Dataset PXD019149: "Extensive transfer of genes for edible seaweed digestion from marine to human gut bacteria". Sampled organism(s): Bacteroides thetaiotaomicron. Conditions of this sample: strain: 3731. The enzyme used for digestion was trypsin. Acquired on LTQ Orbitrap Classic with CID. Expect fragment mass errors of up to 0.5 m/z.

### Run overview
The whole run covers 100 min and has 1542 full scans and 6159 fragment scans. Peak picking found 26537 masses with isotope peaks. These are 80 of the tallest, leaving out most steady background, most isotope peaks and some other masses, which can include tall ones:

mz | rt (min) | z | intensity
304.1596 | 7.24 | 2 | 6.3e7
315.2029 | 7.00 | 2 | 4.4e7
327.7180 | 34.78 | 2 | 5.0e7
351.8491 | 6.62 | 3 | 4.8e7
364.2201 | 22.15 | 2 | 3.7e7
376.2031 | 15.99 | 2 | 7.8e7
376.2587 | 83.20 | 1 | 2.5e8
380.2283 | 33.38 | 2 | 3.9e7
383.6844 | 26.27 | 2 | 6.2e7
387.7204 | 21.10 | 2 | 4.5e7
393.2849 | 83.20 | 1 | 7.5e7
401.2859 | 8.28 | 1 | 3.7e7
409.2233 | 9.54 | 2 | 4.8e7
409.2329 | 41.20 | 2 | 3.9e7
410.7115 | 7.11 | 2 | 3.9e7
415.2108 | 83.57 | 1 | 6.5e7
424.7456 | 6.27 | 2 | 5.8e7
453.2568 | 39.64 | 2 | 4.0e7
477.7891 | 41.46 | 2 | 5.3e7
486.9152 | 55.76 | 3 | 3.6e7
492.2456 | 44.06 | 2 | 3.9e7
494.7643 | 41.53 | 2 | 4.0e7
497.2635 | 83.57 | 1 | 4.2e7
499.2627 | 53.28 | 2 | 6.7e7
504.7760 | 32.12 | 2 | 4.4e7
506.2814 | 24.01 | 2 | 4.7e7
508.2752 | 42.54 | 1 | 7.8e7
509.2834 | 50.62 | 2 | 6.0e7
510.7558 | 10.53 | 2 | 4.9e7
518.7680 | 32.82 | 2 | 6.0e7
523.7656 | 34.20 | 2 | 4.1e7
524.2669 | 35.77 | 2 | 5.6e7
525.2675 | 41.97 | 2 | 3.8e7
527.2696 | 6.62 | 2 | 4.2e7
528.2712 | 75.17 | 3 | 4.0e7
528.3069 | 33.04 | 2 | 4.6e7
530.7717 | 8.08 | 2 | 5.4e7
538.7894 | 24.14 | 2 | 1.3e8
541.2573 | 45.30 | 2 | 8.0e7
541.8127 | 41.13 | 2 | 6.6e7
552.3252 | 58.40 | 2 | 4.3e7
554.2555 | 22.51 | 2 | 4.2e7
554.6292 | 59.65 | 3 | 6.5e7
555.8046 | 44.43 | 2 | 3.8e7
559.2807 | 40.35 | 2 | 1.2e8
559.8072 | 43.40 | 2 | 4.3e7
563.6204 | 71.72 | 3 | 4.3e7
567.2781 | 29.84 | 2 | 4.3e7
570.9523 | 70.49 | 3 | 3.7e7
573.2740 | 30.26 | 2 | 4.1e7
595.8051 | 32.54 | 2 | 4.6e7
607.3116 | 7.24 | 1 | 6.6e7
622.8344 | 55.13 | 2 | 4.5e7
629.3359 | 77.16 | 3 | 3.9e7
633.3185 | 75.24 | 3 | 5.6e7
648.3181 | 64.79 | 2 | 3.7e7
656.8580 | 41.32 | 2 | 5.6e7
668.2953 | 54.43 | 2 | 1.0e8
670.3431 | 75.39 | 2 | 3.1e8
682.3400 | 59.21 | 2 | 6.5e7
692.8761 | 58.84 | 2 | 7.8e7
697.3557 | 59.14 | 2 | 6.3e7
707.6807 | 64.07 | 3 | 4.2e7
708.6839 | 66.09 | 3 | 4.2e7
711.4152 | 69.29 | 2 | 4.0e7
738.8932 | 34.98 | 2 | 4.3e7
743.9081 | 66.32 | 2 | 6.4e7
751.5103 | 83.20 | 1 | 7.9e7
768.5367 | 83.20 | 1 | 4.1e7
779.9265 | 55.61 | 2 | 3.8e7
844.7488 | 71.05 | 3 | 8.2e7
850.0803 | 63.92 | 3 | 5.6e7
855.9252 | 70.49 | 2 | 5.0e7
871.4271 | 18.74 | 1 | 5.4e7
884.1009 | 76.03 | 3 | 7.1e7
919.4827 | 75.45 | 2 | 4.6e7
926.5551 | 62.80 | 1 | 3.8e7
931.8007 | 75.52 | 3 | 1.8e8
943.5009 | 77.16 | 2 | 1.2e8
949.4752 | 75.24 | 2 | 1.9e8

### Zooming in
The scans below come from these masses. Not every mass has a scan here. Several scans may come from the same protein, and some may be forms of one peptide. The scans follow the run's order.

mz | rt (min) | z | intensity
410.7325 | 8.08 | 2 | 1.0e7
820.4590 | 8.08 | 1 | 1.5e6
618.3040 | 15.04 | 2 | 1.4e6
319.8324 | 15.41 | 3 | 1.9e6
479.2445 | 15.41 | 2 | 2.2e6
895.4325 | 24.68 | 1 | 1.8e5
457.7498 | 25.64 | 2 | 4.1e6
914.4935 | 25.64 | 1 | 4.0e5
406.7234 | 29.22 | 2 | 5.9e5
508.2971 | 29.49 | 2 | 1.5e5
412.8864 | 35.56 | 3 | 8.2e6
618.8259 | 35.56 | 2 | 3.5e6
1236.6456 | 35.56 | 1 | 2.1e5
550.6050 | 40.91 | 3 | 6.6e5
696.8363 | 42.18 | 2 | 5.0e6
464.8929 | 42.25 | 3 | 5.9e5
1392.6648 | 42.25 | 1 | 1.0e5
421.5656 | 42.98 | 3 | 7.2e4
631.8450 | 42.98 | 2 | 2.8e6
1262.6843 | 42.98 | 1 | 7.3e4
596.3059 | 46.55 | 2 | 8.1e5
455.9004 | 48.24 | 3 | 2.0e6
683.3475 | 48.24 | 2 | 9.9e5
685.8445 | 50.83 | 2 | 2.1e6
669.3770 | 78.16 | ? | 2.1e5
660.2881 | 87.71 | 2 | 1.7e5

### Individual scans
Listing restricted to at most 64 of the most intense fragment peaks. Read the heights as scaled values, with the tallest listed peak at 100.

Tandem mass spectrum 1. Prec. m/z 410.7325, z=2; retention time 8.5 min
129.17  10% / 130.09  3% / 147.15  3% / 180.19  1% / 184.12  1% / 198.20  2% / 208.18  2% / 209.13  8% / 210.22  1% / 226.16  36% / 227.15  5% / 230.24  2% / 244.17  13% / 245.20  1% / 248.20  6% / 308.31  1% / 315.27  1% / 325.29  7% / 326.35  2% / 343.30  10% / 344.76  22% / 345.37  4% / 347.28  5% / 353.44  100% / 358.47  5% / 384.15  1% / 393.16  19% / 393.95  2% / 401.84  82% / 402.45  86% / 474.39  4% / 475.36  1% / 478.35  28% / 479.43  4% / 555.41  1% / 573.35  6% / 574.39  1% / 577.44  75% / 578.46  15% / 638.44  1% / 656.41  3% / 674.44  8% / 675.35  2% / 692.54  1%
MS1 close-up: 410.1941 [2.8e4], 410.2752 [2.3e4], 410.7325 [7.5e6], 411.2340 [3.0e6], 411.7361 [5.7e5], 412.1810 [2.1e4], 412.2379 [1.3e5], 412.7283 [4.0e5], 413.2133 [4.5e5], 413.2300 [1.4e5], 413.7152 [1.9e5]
What each peak is:
y1: 147.15
y2: 244.17
y4: 478.35
b2: 230.24
b3: 343.30
b5: 577.44
b6: 674.44
y1-H2O: 129.17
y2-H2O: 226.16
y5-H2O: 573.35
b3-H2O: 325.29
b6-H2O: 656.41
parent-H2O^2+: 401.84
y4 iso1: 479.43
b5 iso1: 578.46
Candidates: {"KTISM[Oxidation]PK": "fairly high, 95%"}

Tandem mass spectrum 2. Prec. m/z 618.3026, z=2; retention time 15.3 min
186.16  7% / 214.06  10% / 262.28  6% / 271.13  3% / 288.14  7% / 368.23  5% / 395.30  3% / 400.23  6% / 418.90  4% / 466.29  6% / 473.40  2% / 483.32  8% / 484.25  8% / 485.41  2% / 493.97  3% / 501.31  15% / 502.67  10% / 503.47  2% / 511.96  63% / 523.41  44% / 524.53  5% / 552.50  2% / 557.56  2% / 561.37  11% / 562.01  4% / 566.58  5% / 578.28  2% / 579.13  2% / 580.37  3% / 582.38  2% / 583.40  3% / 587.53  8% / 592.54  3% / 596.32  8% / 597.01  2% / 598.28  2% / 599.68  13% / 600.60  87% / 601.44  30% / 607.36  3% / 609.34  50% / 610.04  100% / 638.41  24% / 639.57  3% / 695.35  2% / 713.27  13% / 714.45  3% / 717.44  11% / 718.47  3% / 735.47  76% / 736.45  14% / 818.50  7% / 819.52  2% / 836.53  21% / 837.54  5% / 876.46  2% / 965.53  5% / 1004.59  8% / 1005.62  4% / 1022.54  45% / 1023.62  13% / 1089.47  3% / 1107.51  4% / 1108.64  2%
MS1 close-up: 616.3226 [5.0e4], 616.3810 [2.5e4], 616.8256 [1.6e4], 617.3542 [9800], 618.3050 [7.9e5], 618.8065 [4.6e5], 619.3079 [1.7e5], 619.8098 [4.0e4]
What each peak is: none
Candidates: no peptide assigned

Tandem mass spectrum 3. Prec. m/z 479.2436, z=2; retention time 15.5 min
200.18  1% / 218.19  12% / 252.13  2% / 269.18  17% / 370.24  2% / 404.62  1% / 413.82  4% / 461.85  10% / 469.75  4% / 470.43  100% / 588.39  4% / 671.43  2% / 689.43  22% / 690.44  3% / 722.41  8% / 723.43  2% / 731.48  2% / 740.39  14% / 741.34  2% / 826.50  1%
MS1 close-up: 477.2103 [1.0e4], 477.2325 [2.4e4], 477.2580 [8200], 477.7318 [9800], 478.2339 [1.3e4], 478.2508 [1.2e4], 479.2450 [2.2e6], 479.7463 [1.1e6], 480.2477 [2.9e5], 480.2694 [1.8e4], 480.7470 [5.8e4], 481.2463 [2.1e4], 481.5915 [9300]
What each peak is:
y2: 218.19
y6: 588.39
y7: 689.43
y8: 826.50
y8^2+: 413.82
b2: 269.18
b3: 370.24
b7: 740.39
y2-H2O: 200.18
y7-H2O: 671.43
b2-NH3: 252.13
b7-H2O: 722.41
parent-H2O^2+: 470.43
y7 iso1: 690.44
b7-H2O iso1: 723.43
b7 iso1: 741.34
Candidates: {"MHTIAADAK": "high, 99%"}

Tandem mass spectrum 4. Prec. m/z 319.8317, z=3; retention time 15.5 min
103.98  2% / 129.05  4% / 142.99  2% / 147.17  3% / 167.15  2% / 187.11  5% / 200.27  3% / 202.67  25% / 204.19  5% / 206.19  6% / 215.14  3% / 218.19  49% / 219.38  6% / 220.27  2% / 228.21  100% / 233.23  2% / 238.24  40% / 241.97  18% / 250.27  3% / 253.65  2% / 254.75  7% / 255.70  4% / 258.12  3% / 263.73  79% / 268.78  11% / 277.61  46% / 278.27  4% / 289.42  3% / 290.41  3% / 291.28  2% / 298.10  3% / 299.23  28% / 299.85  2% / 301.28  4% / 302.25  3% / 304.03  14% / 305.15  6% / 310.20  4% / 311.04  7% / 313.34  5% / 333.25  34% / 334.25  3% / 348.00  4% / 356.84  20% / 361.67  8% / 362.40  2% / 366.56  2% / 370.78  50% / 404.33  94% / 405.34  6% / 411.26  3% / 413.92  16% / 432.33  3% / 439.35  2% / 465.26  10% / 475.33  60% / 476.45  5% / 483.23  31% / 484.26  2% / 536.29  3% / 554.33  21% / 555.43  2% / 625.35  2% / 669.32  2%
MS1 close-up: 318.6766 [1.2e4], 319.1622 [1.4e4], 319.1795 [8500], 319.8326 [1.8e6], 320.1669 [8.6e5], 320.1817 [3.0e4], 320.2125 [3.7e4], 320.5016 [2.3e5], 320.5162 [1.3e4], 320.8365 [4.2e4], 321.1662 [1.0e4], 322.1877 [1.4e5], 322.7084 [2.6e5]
What each peak is:
y1: 147.17
y2: 218.19
y3: 333.25
y4: 404.33
y4^2+: 202.67
y5: 475.33
y5^2+: 238.24
y8^2+: 413.92
b4: 483.23
b4^2+: 241.97
b5: 554.33
b5^2+: 277.61
b6: 625.35
b7^2+: 370.78
b4-H2O: 465.26
b5-H2O: 536.29
b5-H2O^2+: 268.78
b7-H2O^2+: 361.67
y4 iso1: 405.34
y5 iso1: 476.45
b4 iso1: 484.26
b5 iso1: 555.43
Candidates: {"MHTIAADAK": "high, 99%"}

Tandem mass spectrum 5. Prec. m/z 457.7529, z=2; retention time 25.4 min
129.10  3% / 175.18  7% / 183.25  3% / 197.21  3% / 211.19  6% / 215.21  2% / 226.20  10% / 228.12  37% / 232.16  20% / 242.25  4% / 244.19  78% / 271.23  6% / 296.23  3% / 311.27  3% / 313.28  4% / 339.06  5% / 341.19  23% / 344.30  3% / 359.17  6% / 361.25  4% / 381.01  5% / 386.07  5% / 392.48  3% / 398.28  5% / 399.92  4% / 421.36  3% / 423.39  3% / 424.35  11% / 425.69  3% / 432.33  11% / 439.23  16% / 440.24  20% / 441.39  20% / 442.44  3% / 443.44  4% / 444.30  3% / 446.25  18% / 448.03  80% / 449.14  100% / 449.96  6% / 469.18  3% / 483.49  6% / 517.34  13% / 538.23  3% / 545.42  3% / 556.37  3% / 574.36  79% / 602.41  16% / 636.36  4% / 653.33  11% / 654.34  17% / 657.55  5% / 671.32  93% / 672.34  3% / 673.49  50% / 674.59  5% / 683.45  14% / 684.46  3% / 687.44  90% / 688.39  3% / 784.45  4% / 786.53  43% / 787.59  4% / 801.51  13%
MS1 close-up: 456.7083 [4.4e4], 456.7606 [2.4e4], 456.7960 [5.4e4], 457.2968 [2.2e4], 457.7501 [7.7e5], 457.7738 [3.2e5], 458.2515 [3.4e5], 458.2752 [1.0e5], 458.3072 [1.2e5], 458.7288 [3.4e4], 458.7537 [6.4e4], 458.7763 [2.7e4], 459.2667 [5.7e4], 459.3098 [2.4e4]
What each peak is:
y2: 244.19
y3: 359.17
y4: 446.25
y5: 517.34
y6: 574.36
y7: 687.44
y8: 801.51
b2: 228.12
b4: 398.28
b7: 671.32
y1-H2O: 129.10
y2-H2O: 226.20
y8-NH3: 784.45
b2-NH3: 211.19
b6-H2O: 538.23
b7-H2O: 653.33
b7-NH3: 654.34
a3: 313.28
b3 or y3-H2O: 341.19
parent-H2O^2+: 449.14
b7 iso1: 672.34
y7 iso1: 688.39
Candidates: {"INLGASDPK": "fairly high, 90%"}

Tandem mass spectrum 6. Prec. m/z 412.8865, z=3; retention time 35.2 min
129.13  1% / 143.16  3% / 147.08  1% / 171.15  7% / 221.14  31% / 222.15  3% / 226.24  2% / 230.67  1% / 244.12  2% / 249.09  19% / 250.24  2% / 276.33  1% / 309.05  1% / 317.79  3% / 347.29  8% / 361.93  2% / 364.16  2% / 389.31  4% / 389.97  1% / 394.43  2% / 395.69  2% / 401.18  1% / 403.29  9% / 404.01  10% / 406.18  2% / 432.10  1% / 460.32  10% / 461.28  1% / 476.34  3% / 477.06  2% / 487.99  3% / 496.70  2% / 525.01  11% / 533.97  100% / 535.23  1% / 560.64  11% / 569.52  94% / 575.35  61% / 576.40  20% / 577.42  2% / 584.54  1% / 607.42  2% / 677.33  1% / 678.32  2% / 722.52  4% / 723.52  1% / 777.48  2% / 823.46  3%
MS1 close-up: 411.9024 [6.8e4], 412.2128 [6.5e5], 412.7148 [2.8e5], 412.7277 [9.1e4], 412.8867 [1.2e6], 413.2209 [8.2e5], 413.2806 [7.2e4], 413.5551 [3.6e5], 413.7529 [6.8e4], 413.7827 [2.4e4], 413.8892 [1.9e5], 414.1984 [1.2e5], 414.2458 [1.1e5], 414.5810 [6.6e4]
What each peak is:
y3: 347.29
y4: 460.32
y5: 575.35
y6: 722.52
y6^2+: 361.93
y7: 823.46
y8^2+: 476.34
y9^2+: 533.97
y10^2+: 569.52
b2: 171.15
b7^2+: 389.31
y7-H2O^2+: 403.29
y7-NH3^2+: 404.01
y9-H2O^2+: 525.01
b5-H2O^2+: 249.09
a2: 143.16
y10-H2O^2+ or y10-NH3^2+: 560.64
y4 iso1: 461.28
y5 iso1: 576.40
y6 iso1: 723.52
Candidates: {"VADKTFDLAEK": "high, 99%"}

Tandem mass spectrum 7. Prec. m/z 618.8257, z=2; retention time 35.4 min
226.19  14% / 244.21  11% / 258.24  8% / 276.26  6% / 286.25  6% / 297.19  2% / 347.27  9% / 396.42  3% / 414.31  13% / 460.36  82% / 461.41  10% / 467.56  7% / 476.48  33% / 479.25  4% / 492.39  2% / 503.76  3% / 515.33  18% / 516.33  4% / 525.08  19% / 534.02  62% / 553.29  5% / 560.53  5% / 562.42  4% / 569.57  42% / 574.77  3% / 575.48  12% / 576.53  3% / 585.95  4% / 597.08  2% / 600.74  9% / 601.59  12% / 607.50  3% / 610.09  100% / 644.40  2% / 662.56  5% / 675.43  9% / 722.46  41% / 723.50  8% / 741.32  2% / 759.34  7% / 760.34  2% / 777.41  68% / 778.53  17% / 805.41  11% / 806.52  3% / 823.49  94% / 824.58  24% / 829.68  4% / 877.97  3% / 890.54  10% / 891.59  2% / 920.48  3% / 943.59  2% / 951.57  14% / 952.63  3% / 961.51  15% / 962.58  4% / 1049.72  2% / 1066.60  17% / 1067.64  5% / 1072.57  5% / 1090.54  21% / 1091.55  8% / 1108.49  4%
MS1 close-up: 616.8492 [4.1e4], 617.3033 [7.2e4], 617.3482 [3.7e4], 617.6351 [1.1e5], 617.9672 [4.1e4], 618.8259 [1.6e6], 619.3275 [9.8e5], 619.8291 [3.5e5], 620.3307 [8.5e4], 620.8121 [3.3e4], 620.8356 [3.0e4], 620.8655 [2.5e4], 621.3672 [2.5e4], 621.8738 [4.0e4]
The same neutral mass as scan 6, in a different charge state and at about the same time. The peaks in common include that scan's y3, y4, y5, y6, y7, y8^2+, y9^2+ and y10^2+.
What each peak is:
y2: 276.26
y3: 347.27
y4: 460.36
y5: 575.48
y6: 722.46
y7: 823.49
y8: 951.57
y8^2+: 476.48
y9: 1066.60
y9^2+: 534.02
y10^2+: 569.57
b3: 286.25
b4: 414.31
b5: 515.33
b7: 777.41
b8: 890.54
b9: 961.51
b10: 1090.54
y7-H2O: 805.41
y9-H2O^2+: 525.08
b4-H2O: 396.42
b6-H2O: 644.40
b7-H2O: 759.34
b9-H2O: 943.59
b10-H2O: 1072.57
parent-H2O^2+: 610.09
y4 iso1: 461.41
b5 iso1: 516.33
y5 iso1: 576.53
y6 iso1: 723.50
b7 iso1: 778.53
y7 iso1: 824.58
b8 iso1: 891.59
y8 iso1: 952.63
b9 iso1: 962.58
y9 iso1: 1067.64
b10 iso1: 1091.55
Candidates: {"VADKTFDLAEK": "high, 99%"}

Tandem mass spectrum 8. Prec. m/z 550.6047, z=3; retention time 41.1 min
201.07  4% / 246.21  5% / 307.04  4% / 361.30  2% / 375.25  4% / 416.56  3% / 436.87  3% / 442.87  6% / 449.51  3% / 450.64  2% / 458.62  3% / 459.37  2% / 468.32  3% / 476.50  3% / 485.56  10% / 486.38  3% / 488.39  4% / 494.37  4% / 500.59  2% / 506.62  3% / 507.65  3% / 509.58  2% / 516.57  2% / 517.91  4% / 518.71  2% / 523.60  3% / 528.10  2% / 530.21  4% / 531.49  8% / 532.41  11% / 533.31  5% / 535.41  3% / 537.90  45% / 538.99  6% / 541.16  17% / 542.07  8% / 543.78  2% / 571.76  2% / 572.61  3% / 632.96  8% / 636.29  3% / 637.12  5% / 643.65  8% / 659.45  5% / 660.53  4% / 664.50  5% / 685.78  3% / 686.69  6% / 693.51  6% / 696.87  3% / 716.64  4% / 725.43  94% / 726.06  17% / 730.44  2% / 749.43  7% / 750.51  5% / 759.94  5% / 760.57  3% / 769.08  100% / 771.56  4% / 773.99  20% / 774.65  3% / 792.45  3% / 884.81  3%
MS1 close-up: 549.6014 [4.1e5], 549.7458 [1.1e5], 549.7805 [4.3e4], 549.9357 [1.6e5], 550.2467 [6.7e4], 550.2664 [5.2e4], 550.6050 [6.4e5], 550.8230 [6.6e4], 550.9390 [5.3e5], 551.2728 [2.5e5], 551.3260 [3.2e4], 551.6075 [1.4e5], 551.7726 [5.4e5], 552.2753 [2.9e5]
What each peak is:
y13^2+: 725.43
y14^2+: 769.08
b2: 201.07
b10^2+: 537.90
Candidates: {"ISGQAEEMLDTAKEK": "fairly high, 90%"}

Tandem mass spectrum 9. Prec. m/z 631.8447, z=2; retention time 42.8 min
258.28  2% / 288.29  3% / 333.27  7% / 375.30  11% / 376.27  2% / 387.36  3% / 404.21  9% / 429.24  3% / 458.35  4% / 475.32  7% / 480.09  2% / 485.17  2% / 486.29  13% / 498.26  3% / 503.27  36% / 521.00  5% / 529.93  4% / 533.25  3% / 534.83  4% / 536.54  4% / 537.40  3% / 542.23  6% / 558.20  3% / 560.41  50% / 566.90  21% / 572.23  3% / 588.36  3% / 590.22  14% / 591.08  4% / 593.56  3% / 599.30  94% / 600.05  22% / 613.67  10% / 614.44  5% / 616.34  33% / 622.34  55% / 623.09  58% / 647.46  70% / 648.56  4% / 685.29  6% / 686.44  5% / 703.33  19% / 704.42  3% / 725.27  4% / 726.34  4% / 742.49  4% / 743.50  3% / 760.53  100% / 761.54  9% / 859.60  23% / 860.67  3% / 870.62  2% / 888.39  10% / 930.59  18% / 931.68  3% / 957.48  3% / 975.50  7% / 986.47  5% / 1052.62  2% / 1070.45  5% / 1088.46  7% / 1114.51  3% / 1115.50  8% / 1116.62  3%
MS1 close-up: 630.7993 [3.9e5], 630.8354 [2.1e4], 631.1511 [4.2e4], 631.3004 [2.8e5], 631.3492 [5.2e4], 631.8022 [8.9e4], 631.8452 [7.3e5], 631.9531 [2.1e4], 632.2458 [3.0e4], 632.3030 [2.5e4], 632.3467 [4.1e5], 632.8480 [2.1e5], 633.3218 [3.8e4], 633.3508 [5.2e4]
What each peak is:
y2: 288.29
y3: 375.30
y5: 560.41
y6: 647.46
y7: 760.53
y8: 859.60
y9: 930.59
y11: 1115.50
b3: 333.27
b4: 404.21
b6: 616.34
b7: 703.33
b9: 888.39
b10: 975.50
b11: 1088.46
y5-H2O: 542.23
b6-NH3: 599.30
b7-H2O: 685.29
b10-H2O: 957.48
b11-H2O: 1070.45
a5: 475.32
b5-NH3 or y4-NH3: 486.29
y4 or b5: 503.27
parent-H2O^2+: 623.09
y6 iso1: 648.56
b7 iso1: 704.42
y7 iso1: 761.54
y8 iso1: 860.67
y9 iso1: 931.68
y11 iso1: 1116.62
Candidates: {"FGQAVLSGQSIR": "high, 99%"}

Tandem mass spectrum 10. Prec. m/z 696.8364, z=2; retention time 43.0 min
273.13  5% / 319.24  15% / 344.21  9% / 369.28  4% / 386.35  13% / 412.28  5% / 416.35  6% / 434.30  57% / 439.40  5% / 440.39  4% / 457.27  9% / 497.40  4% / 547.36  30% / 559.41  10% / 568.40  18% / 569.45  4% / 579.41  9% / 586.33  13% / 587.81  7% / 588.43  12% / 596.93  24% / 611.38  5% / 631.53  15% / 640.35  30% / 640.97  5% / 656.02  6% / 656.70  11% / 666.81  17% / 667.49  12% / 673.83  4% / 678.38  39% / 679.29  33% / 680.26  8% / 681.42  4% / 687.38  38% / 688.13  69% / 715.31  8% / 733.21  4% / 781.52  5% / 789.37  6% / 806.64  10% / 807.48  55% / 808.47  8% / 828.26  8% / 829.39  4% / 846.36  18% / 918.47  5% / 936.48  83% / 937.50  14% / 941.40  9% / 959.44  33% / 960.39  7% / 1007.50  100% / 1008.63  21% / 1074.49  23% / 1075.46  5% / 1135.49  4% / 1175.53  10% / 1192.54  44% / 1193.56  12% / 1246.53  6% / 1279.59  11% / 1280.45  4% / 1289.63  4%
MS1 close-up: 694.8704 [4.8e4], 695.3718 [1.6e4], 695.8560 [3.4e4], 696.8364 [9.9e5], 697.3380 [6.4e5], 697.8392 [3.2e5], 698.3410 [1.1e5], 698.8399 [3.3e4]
What each peak is:
y3: 319.24
y4: 434.30
y5: 547.36
y6: 678.38
y7: 807.48
y8: 936.48
y9: 1007.50
y10: 1135.49
y11: 1192.54
y11^2+: 596.93
y12: 1279.59
y12^2+: 640.35
b4: 386.35
b5: 457.27
b6: 586.33
b7: 715.31
b8: 846.36
b9: 959.44
b10: 1074.49
b11: 1175.53
b12: 1246.53
y4-H2O: 416.35
y7-H2O: 789.37
y8-H2O: 918.47
y10-H2O^2+: 559.41
y11-H2O^2+: 587.81
y12-H2O^2+: 631.53
b4-NH3: 369.28
b5-H2O: 439.40
b9-H2O: 941.40
y10^2+ or b6-H2O: 568.40
parent-H2O^2+: 688.13
y7 iso1: 808.47
y8 iso1: 937.50
b9 iso1: 960.39
y9 iso1: 1008.63
b10 iso1: 1075.46
y11 iso1: 1193.56
y12 iso1: 1280.45
Candidates: {"ISGQAEEMLDTAK": "high, 99%"}

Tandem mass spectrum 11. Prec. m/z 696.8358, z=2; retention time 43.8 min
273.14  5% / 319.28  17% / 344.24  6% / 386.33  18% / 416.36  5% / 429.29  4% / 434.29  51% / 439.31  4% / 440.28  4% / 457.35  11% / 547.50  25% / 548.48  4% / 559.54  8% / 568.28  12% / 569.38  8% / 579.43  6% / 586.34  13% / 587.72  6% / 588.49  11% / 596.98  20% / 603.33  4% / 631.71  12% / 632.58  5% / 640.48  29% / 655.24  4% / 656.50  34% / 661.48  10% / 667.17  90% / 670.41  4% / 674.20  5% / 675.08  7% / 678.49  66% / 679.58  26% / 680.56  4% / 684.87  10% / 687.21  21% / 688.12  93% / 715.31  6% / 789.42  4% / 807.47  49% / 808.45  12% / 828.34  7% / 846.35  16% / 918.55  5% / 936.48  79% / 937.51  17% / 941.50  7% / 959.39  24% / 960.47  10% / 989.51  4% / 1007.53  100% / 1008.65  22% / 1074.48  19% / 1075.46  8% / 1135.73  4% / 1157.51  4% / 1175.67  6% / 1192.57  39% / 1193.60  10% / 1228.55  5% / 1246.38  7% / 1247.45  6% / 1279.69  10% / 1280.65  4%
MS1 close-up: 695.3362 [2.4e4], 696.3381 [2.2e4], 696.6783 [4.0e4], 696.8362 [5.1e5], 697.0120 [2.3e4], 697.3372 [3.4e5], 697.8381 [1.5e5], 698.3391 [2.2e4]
The same precursor as scan 10. The peaks in common include scan 10's y7, y8, y9, y10, y11, y11^2+, y12 and y12^2+.
What each peak is:
y3: 319.28
y4: 434.29
y5: 547.50
y6: 678.49
y7: 807.47
y8: 936.48
y9: 1007.53
y10: 1135.73
y11: 1192.57
y11^2+: 596.98
y12: 1279.69
y12^2+: 640.48
b4: 386.33
b5: 457.35
b6: 586.34
b7: 715.31
b8: 846.35
b9: 959.39
b10: 1074.48
y4-H2O: 416.36
y7-H2O: 789.42
y8-H2O: 918.55
y9-H2O: 989.51
y10-H2O^2+: 559.54
b5-H2O: 439.31
b5-NH3: 440.28
b8-H2O: 828.34
b9-H2O: 941.50
b11-H2O: 1157.51
b12-H2O: 1228.55
a5: 429.29
b6-H2O or y10^2+: 568.28
parent-H2O^2+: 688.12
y5 iso1: 548.48
y6 iso1: 679.58
y7 iso1: 808.45
y8 iso1: 937.51
b9 iso1: 960.47
y9 iso1: 1008.65
b10 iso1: 1075.46
y11 iso1: 1193.60
y12 iso1: 1280.65
Candidates: {"ISGQAEEMLDTAK": "high, 99%"}

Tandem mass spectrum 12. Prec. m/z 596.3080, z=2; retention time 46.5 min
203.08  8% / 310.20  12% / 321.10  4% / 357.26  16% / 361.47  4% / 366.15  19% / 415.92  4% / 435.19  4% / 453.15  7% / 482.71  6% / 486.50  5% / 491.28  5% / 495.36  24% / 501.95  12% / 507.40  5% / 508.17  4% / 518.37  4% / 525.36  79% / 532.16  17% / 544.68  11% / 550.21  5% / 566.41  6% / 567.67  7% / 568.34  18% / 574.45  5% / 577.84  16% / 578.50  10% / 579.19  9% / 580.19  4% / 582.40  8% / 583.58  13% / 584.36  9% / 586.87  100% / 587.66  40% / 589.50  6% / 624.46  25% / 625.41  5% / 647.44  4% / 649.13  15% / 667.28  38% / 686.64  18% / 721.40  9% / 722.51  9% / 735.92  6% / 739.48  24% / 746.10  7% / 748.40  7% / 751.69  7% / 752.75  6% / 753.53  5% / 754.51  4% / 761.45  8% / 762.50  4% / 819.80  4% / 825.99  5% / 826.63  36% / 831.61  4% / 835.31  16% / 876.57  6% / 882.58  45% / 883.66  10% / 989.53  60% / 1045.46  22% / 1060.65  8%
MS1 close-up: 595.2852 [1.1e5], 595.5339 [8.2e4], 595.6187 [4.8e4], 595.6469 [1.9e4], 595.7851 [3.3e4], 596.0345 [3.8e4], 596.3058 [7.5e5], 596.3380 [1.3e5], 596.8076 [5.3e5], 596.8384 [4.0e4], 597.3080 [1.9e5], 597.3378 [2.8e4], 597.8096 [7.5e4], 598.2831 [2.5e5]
What each peak is:
y3: 357.26
y5: 525.36
y6: 624.46
y7: 739.48
y8: 826.63
y9: 989.53
y9^2+: 495.36
y10: 1060.65
b2: 203.08
b3: 366.15
b4: 453.15
b5: 568.34
b6: 667.28
b8: 835.31
b10: 1045.46
y7-H2O: 721.40
b4-H2O: 435.19
b5-H2O: 550.21
parent-H2O^2+: 586.87
y6 iso1: 625.41
Candidates: {"MAYSDVPAPLK": "high, 99%"}

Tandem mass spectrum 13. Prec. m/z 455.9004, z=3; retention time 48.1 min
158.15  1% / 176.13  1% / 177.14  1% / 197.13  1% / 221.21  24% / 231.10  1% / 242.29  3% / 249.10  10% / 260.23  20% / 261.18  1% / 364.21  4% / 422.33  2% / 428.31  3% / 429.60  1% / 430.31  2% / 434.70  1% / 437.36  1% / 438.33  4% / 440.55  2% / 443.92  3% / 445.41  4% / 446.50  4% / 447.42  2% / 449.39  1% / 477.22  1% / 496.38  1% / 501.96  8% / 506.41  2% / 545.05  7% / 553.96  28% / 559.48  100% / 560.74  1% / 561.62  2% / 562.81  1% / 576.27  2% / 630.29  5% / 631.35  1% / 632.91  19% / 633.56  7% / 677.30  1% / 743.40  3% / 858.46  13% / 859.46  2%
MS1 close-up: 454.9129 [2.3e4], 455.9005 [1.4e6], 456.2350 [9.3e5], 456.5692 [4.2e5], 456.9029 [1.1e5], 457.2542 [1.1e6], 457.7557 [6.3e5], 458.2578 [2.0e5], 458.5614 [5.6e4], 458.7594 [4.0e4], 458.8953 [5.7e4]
What each peak is:
y2: 260.23
y8^2+: 445.41
y9^2+: 501.96
y10^2+: 559.48
y11^2+: 632.91
y11^3+: 422.33
b2: 249.10
b3: 364.21
b10^2+: 553.96
y2-H2O: 242.29
b8-H2O: 858.46
a2: 221.21
b8-H2O iso1: 859.46
Candidates: {"TFDLAEKADDLK": "high, 99%"}

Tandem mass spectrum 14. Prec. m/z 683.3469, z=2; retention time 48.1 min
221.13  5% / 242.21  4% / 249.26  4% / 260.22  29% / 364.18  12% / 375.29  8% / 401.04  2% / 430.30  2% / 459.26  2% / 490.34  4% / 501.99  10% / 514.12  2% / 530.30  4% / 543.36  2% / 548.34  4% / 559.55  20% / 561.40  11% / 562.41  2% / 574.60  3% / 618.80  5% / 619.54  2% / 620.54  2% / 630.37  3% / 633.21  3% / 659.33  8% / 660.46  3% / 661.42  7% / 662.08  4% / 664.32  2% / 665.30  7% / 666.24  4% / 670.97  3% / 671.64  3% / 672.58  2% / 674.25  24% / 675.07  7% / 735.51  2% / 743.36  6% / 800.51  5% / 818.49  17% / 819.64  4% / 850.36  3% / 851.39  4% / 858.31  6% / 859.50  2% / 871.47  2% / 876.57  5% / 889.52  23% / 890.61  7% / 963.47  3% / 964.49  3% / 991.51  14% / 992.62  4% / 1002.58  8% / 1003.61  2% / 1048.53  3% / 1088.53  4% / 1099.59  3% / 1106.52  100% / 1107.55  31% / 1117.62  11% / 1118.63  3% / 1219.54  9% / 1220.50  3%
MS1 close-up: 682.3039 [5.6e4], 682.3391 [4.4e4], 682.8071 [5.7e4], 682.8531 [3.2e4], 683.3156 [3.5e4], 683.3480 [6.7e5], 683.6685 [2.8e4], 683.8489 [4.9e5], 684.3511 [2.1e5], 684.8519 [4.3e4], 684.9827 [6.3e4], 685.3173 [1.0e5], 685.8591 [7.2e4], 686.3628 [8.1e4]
The same neutral mass as scan 13, at another charge and at about the same time. Shared peaks include that scan's b2, b3, y2, y9^2+ and y10^2+.
What each peak is:
y2: 260.22
y3: 375.29
y4: 490.34
y5: 561.40
y7: 818.49
y8: 889.52
y9: 1002.58
y9^2+: 501.99
y10: 1117.62
y10^2+: 559.55
b2: 249.26
b3: 364.18
b5: 548.34
b8: 876.57
b9: 991.51
b10: 1106.52
b11: 1219.54
y2-H2O: 242.21
y5-H2O: 543.36
y7-H2O: 800.51
y8-H2O: 871.47
y10-H2O: 1099.59
b4-H2O: 459.26
b5-H2O: 530.30
b6-H2O: 659.33
b10-H2O: 1088.53
a2: 221.13
a9: 963.47
parent-H2O^2+: 674.25
y5 iso1: 562.41
b6-H2O iso1: 660.46
y7 iso1: 819.64
y8 iso1: 890.61
b9 iso1: 992.62
y9 iso1: 1003.61
b10 iso1: 1107.55
y10 iso1: 1118.63
b11 iso1: 1220.50
Candidates: {"TFDLAEKADDLK": "high, 99%"}

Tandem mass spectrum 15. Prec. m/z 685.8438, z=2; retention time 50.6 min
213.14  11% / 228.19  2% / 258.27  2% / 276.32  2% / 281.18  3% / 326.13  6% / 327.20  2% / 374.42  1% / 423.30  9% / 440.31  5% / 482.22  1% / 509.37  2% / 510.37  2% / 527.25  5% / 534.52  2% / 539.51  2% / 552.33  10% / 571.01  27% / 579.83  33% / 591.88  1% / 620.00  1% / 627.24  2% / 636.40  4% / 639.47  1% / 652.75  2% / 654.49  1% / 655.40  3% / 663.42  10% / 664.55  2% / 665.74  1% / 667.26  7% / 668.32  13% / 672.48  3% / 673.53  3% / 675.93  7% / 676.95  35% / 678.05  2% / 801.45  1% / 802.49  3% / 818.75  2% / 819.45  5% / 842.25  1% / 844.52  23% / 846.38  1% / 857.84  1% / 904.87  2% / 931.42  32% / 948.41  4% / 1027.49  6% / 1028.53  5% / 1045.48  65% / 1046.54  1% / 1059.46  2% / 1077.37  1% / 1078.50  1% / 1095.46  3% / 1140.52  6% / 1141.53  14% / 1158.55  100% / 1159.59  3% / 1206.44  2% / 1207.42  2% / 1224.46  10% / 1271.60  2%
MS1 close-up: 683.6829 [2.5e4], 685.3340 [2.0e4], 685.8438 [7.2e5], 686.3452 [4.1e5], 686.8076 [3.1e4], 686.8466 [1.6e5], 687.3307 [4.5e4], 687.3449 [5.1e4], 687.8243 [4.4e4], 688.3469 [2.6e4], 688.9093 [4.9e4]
What each peak is:
y4: 552.33
y6: 844.52
y7: 931.42
y8: 1045.48
y9: 1158.55
y9^2+: 579.83
y10: 1271.60
y10^2+: 636.40
b2: 213.14
b3: 326.13
b4: 440.31
b5: 527.25
b7: 819.45
b8: 948.41
b9: 1095.46
b10: 1224.46
y5-H2O: 663.42
y8-H2O: 1027.49
y9-H2O: 1140.52
y9-NH3: 1141.53
y9-H2O^2+: 571.01
b6-H2O: 672.48
b7-NH3: 802.49
b10-H2O: 1206.44
b4-NH3 or y3: 423.30
parent-H2O^2+: 676.95
y5-H2O iso1: 664.55
y8 iso1: 1046.54
y9 iso1: 1159.59
b10-H2O iso1: 1207.42
Candidates: {"VIINSYEEFEK": "high, 99%"}

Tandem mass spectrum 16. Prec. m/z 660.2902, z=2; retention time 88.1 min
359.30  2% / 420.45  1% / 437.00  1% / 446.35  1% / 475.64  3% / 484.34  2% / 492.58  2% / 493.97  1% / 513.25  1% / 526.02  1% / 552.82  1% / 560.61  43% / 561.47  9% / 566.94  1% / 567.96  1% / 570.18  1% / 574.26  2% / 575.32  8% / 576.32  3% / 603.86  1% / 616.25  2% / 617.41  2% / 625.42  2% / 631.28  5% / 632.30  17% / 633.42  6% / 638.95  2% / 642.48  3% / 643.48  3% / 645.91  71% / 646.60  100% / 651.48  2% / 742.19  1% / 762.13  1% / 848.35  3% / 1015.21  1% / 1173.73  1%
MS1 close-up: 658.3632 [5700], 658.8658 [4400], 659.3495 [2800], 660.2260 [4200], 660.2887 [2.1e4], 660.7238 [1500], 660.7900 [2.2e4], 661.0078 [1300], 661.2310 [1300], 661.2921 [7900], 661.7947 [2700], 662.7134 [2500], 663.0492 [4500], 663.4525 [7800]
What each peak is: none
Candidates: not identified

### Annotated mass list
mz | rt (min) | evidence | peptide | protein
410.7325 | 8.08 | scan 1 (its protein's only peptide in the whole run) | KTISM[Oxidation]PK | DUF4988 domain-containing protein (A0A7J5J9U7) (rests on one peptide)
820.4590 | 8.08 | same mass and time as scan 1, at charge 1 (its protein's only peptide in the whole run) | KTISM[Oxidation]PK | DUF4988 domain-containing protein (A0A7J5J9U7) (rests on one peptide)
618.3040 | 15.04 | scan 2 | unassigned | -
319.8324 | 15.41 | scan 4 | MHTIAADAK | YtxH domain-containing protein (A0A679H5U0)
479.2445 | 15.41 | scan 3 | MHTIAADAK | YtxH domain-containing protein (A0A679H5U0)
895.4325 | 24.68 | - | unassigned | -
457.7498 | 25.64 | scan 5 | INLGASDPK | nqrE
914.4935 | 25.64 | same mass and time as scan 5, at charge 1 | INLGASDPK | nqrE
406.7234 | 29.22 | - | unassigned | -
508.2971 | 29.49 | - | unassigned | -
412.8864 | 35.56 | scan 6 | VADKTFDLAEK | YtxH domain-containing protein (A0A679H5U0)
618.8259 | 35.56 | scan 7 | VADKTFDLAEK | YtxH domain-containing protein (A0A679H5U0)
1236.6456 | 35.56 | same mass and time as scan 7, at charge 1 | VADKTFDLAEK | YtxH domain-containing protein (A0A679H5U0)
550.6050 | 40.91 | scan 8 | ISGQAEEMLDTAKEK | YtxH domain-containing protein (A0A679H5U0)
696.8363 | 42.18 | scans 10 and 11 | ISGQAEEMLDTAK | YtxH domain-containing protein (A0A679H5U0)
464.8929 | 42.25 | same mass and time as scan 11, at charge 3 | ISGQAEEMLDTAK | YtxH domain-containing protein (A0A679H5U0)
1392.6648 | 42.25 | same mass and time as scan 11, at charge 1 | ISGQAEEMLDTAK | YtxH domain-containing protein (A0A679H5U0)
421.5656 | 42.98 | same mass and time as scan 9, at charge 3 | FGQAVLSGQSIR | MaoC family dehydratase (A0A6I0M2Q5)
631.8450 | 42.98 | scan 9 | FGQAVLSGQSIR | MaoC family dehydratase (A0A6I0M2Q5)
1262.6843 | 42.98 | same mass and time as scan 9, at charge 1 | FGQAVLSGQSIR | MaoC family dehydratase (A0A6I0M2Q5)
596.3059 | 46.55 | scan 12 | MAYSDVPAPLK | nqrE
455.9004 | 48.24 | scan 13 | TFDLAEKADDLK | YtxH domain-containing protein (A0A679H5U0)
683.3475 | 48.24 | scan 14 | TFDLAEKADDLK | YtxH domain-containing protein (A0A679H5U0)
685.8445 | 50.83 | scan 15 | VIINSYEEFEK | MaoC family dehydratase (A0A6I0M2Q5)
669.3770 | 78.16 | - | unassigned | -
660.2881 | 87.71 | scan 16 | unassigned | -

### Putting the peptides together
- Scans 3, 4, 6, 7, 8, 10, 11, 13 and 14: 5 peptides of YtxH domain-containing protein (BatF92_02320, A0A679H5U0). These scans cover residues 45-59, 71-86 and 89-97 of its 98 residues.
- Scans 5 and 12: 2 peptides of Na(+)-translocating NADH-quinone reductase subunit E (nqrE, Q8A8L1). These scans cover residues 133-141 and 174-184 of its 208 residues.
- Scans 9 and 15: 2 peptides of MaoC family dehydratase (GAO51_25615, A0A6I0M2Q5). These scans cover residues 4-14 and 99-110 of its 154 residues.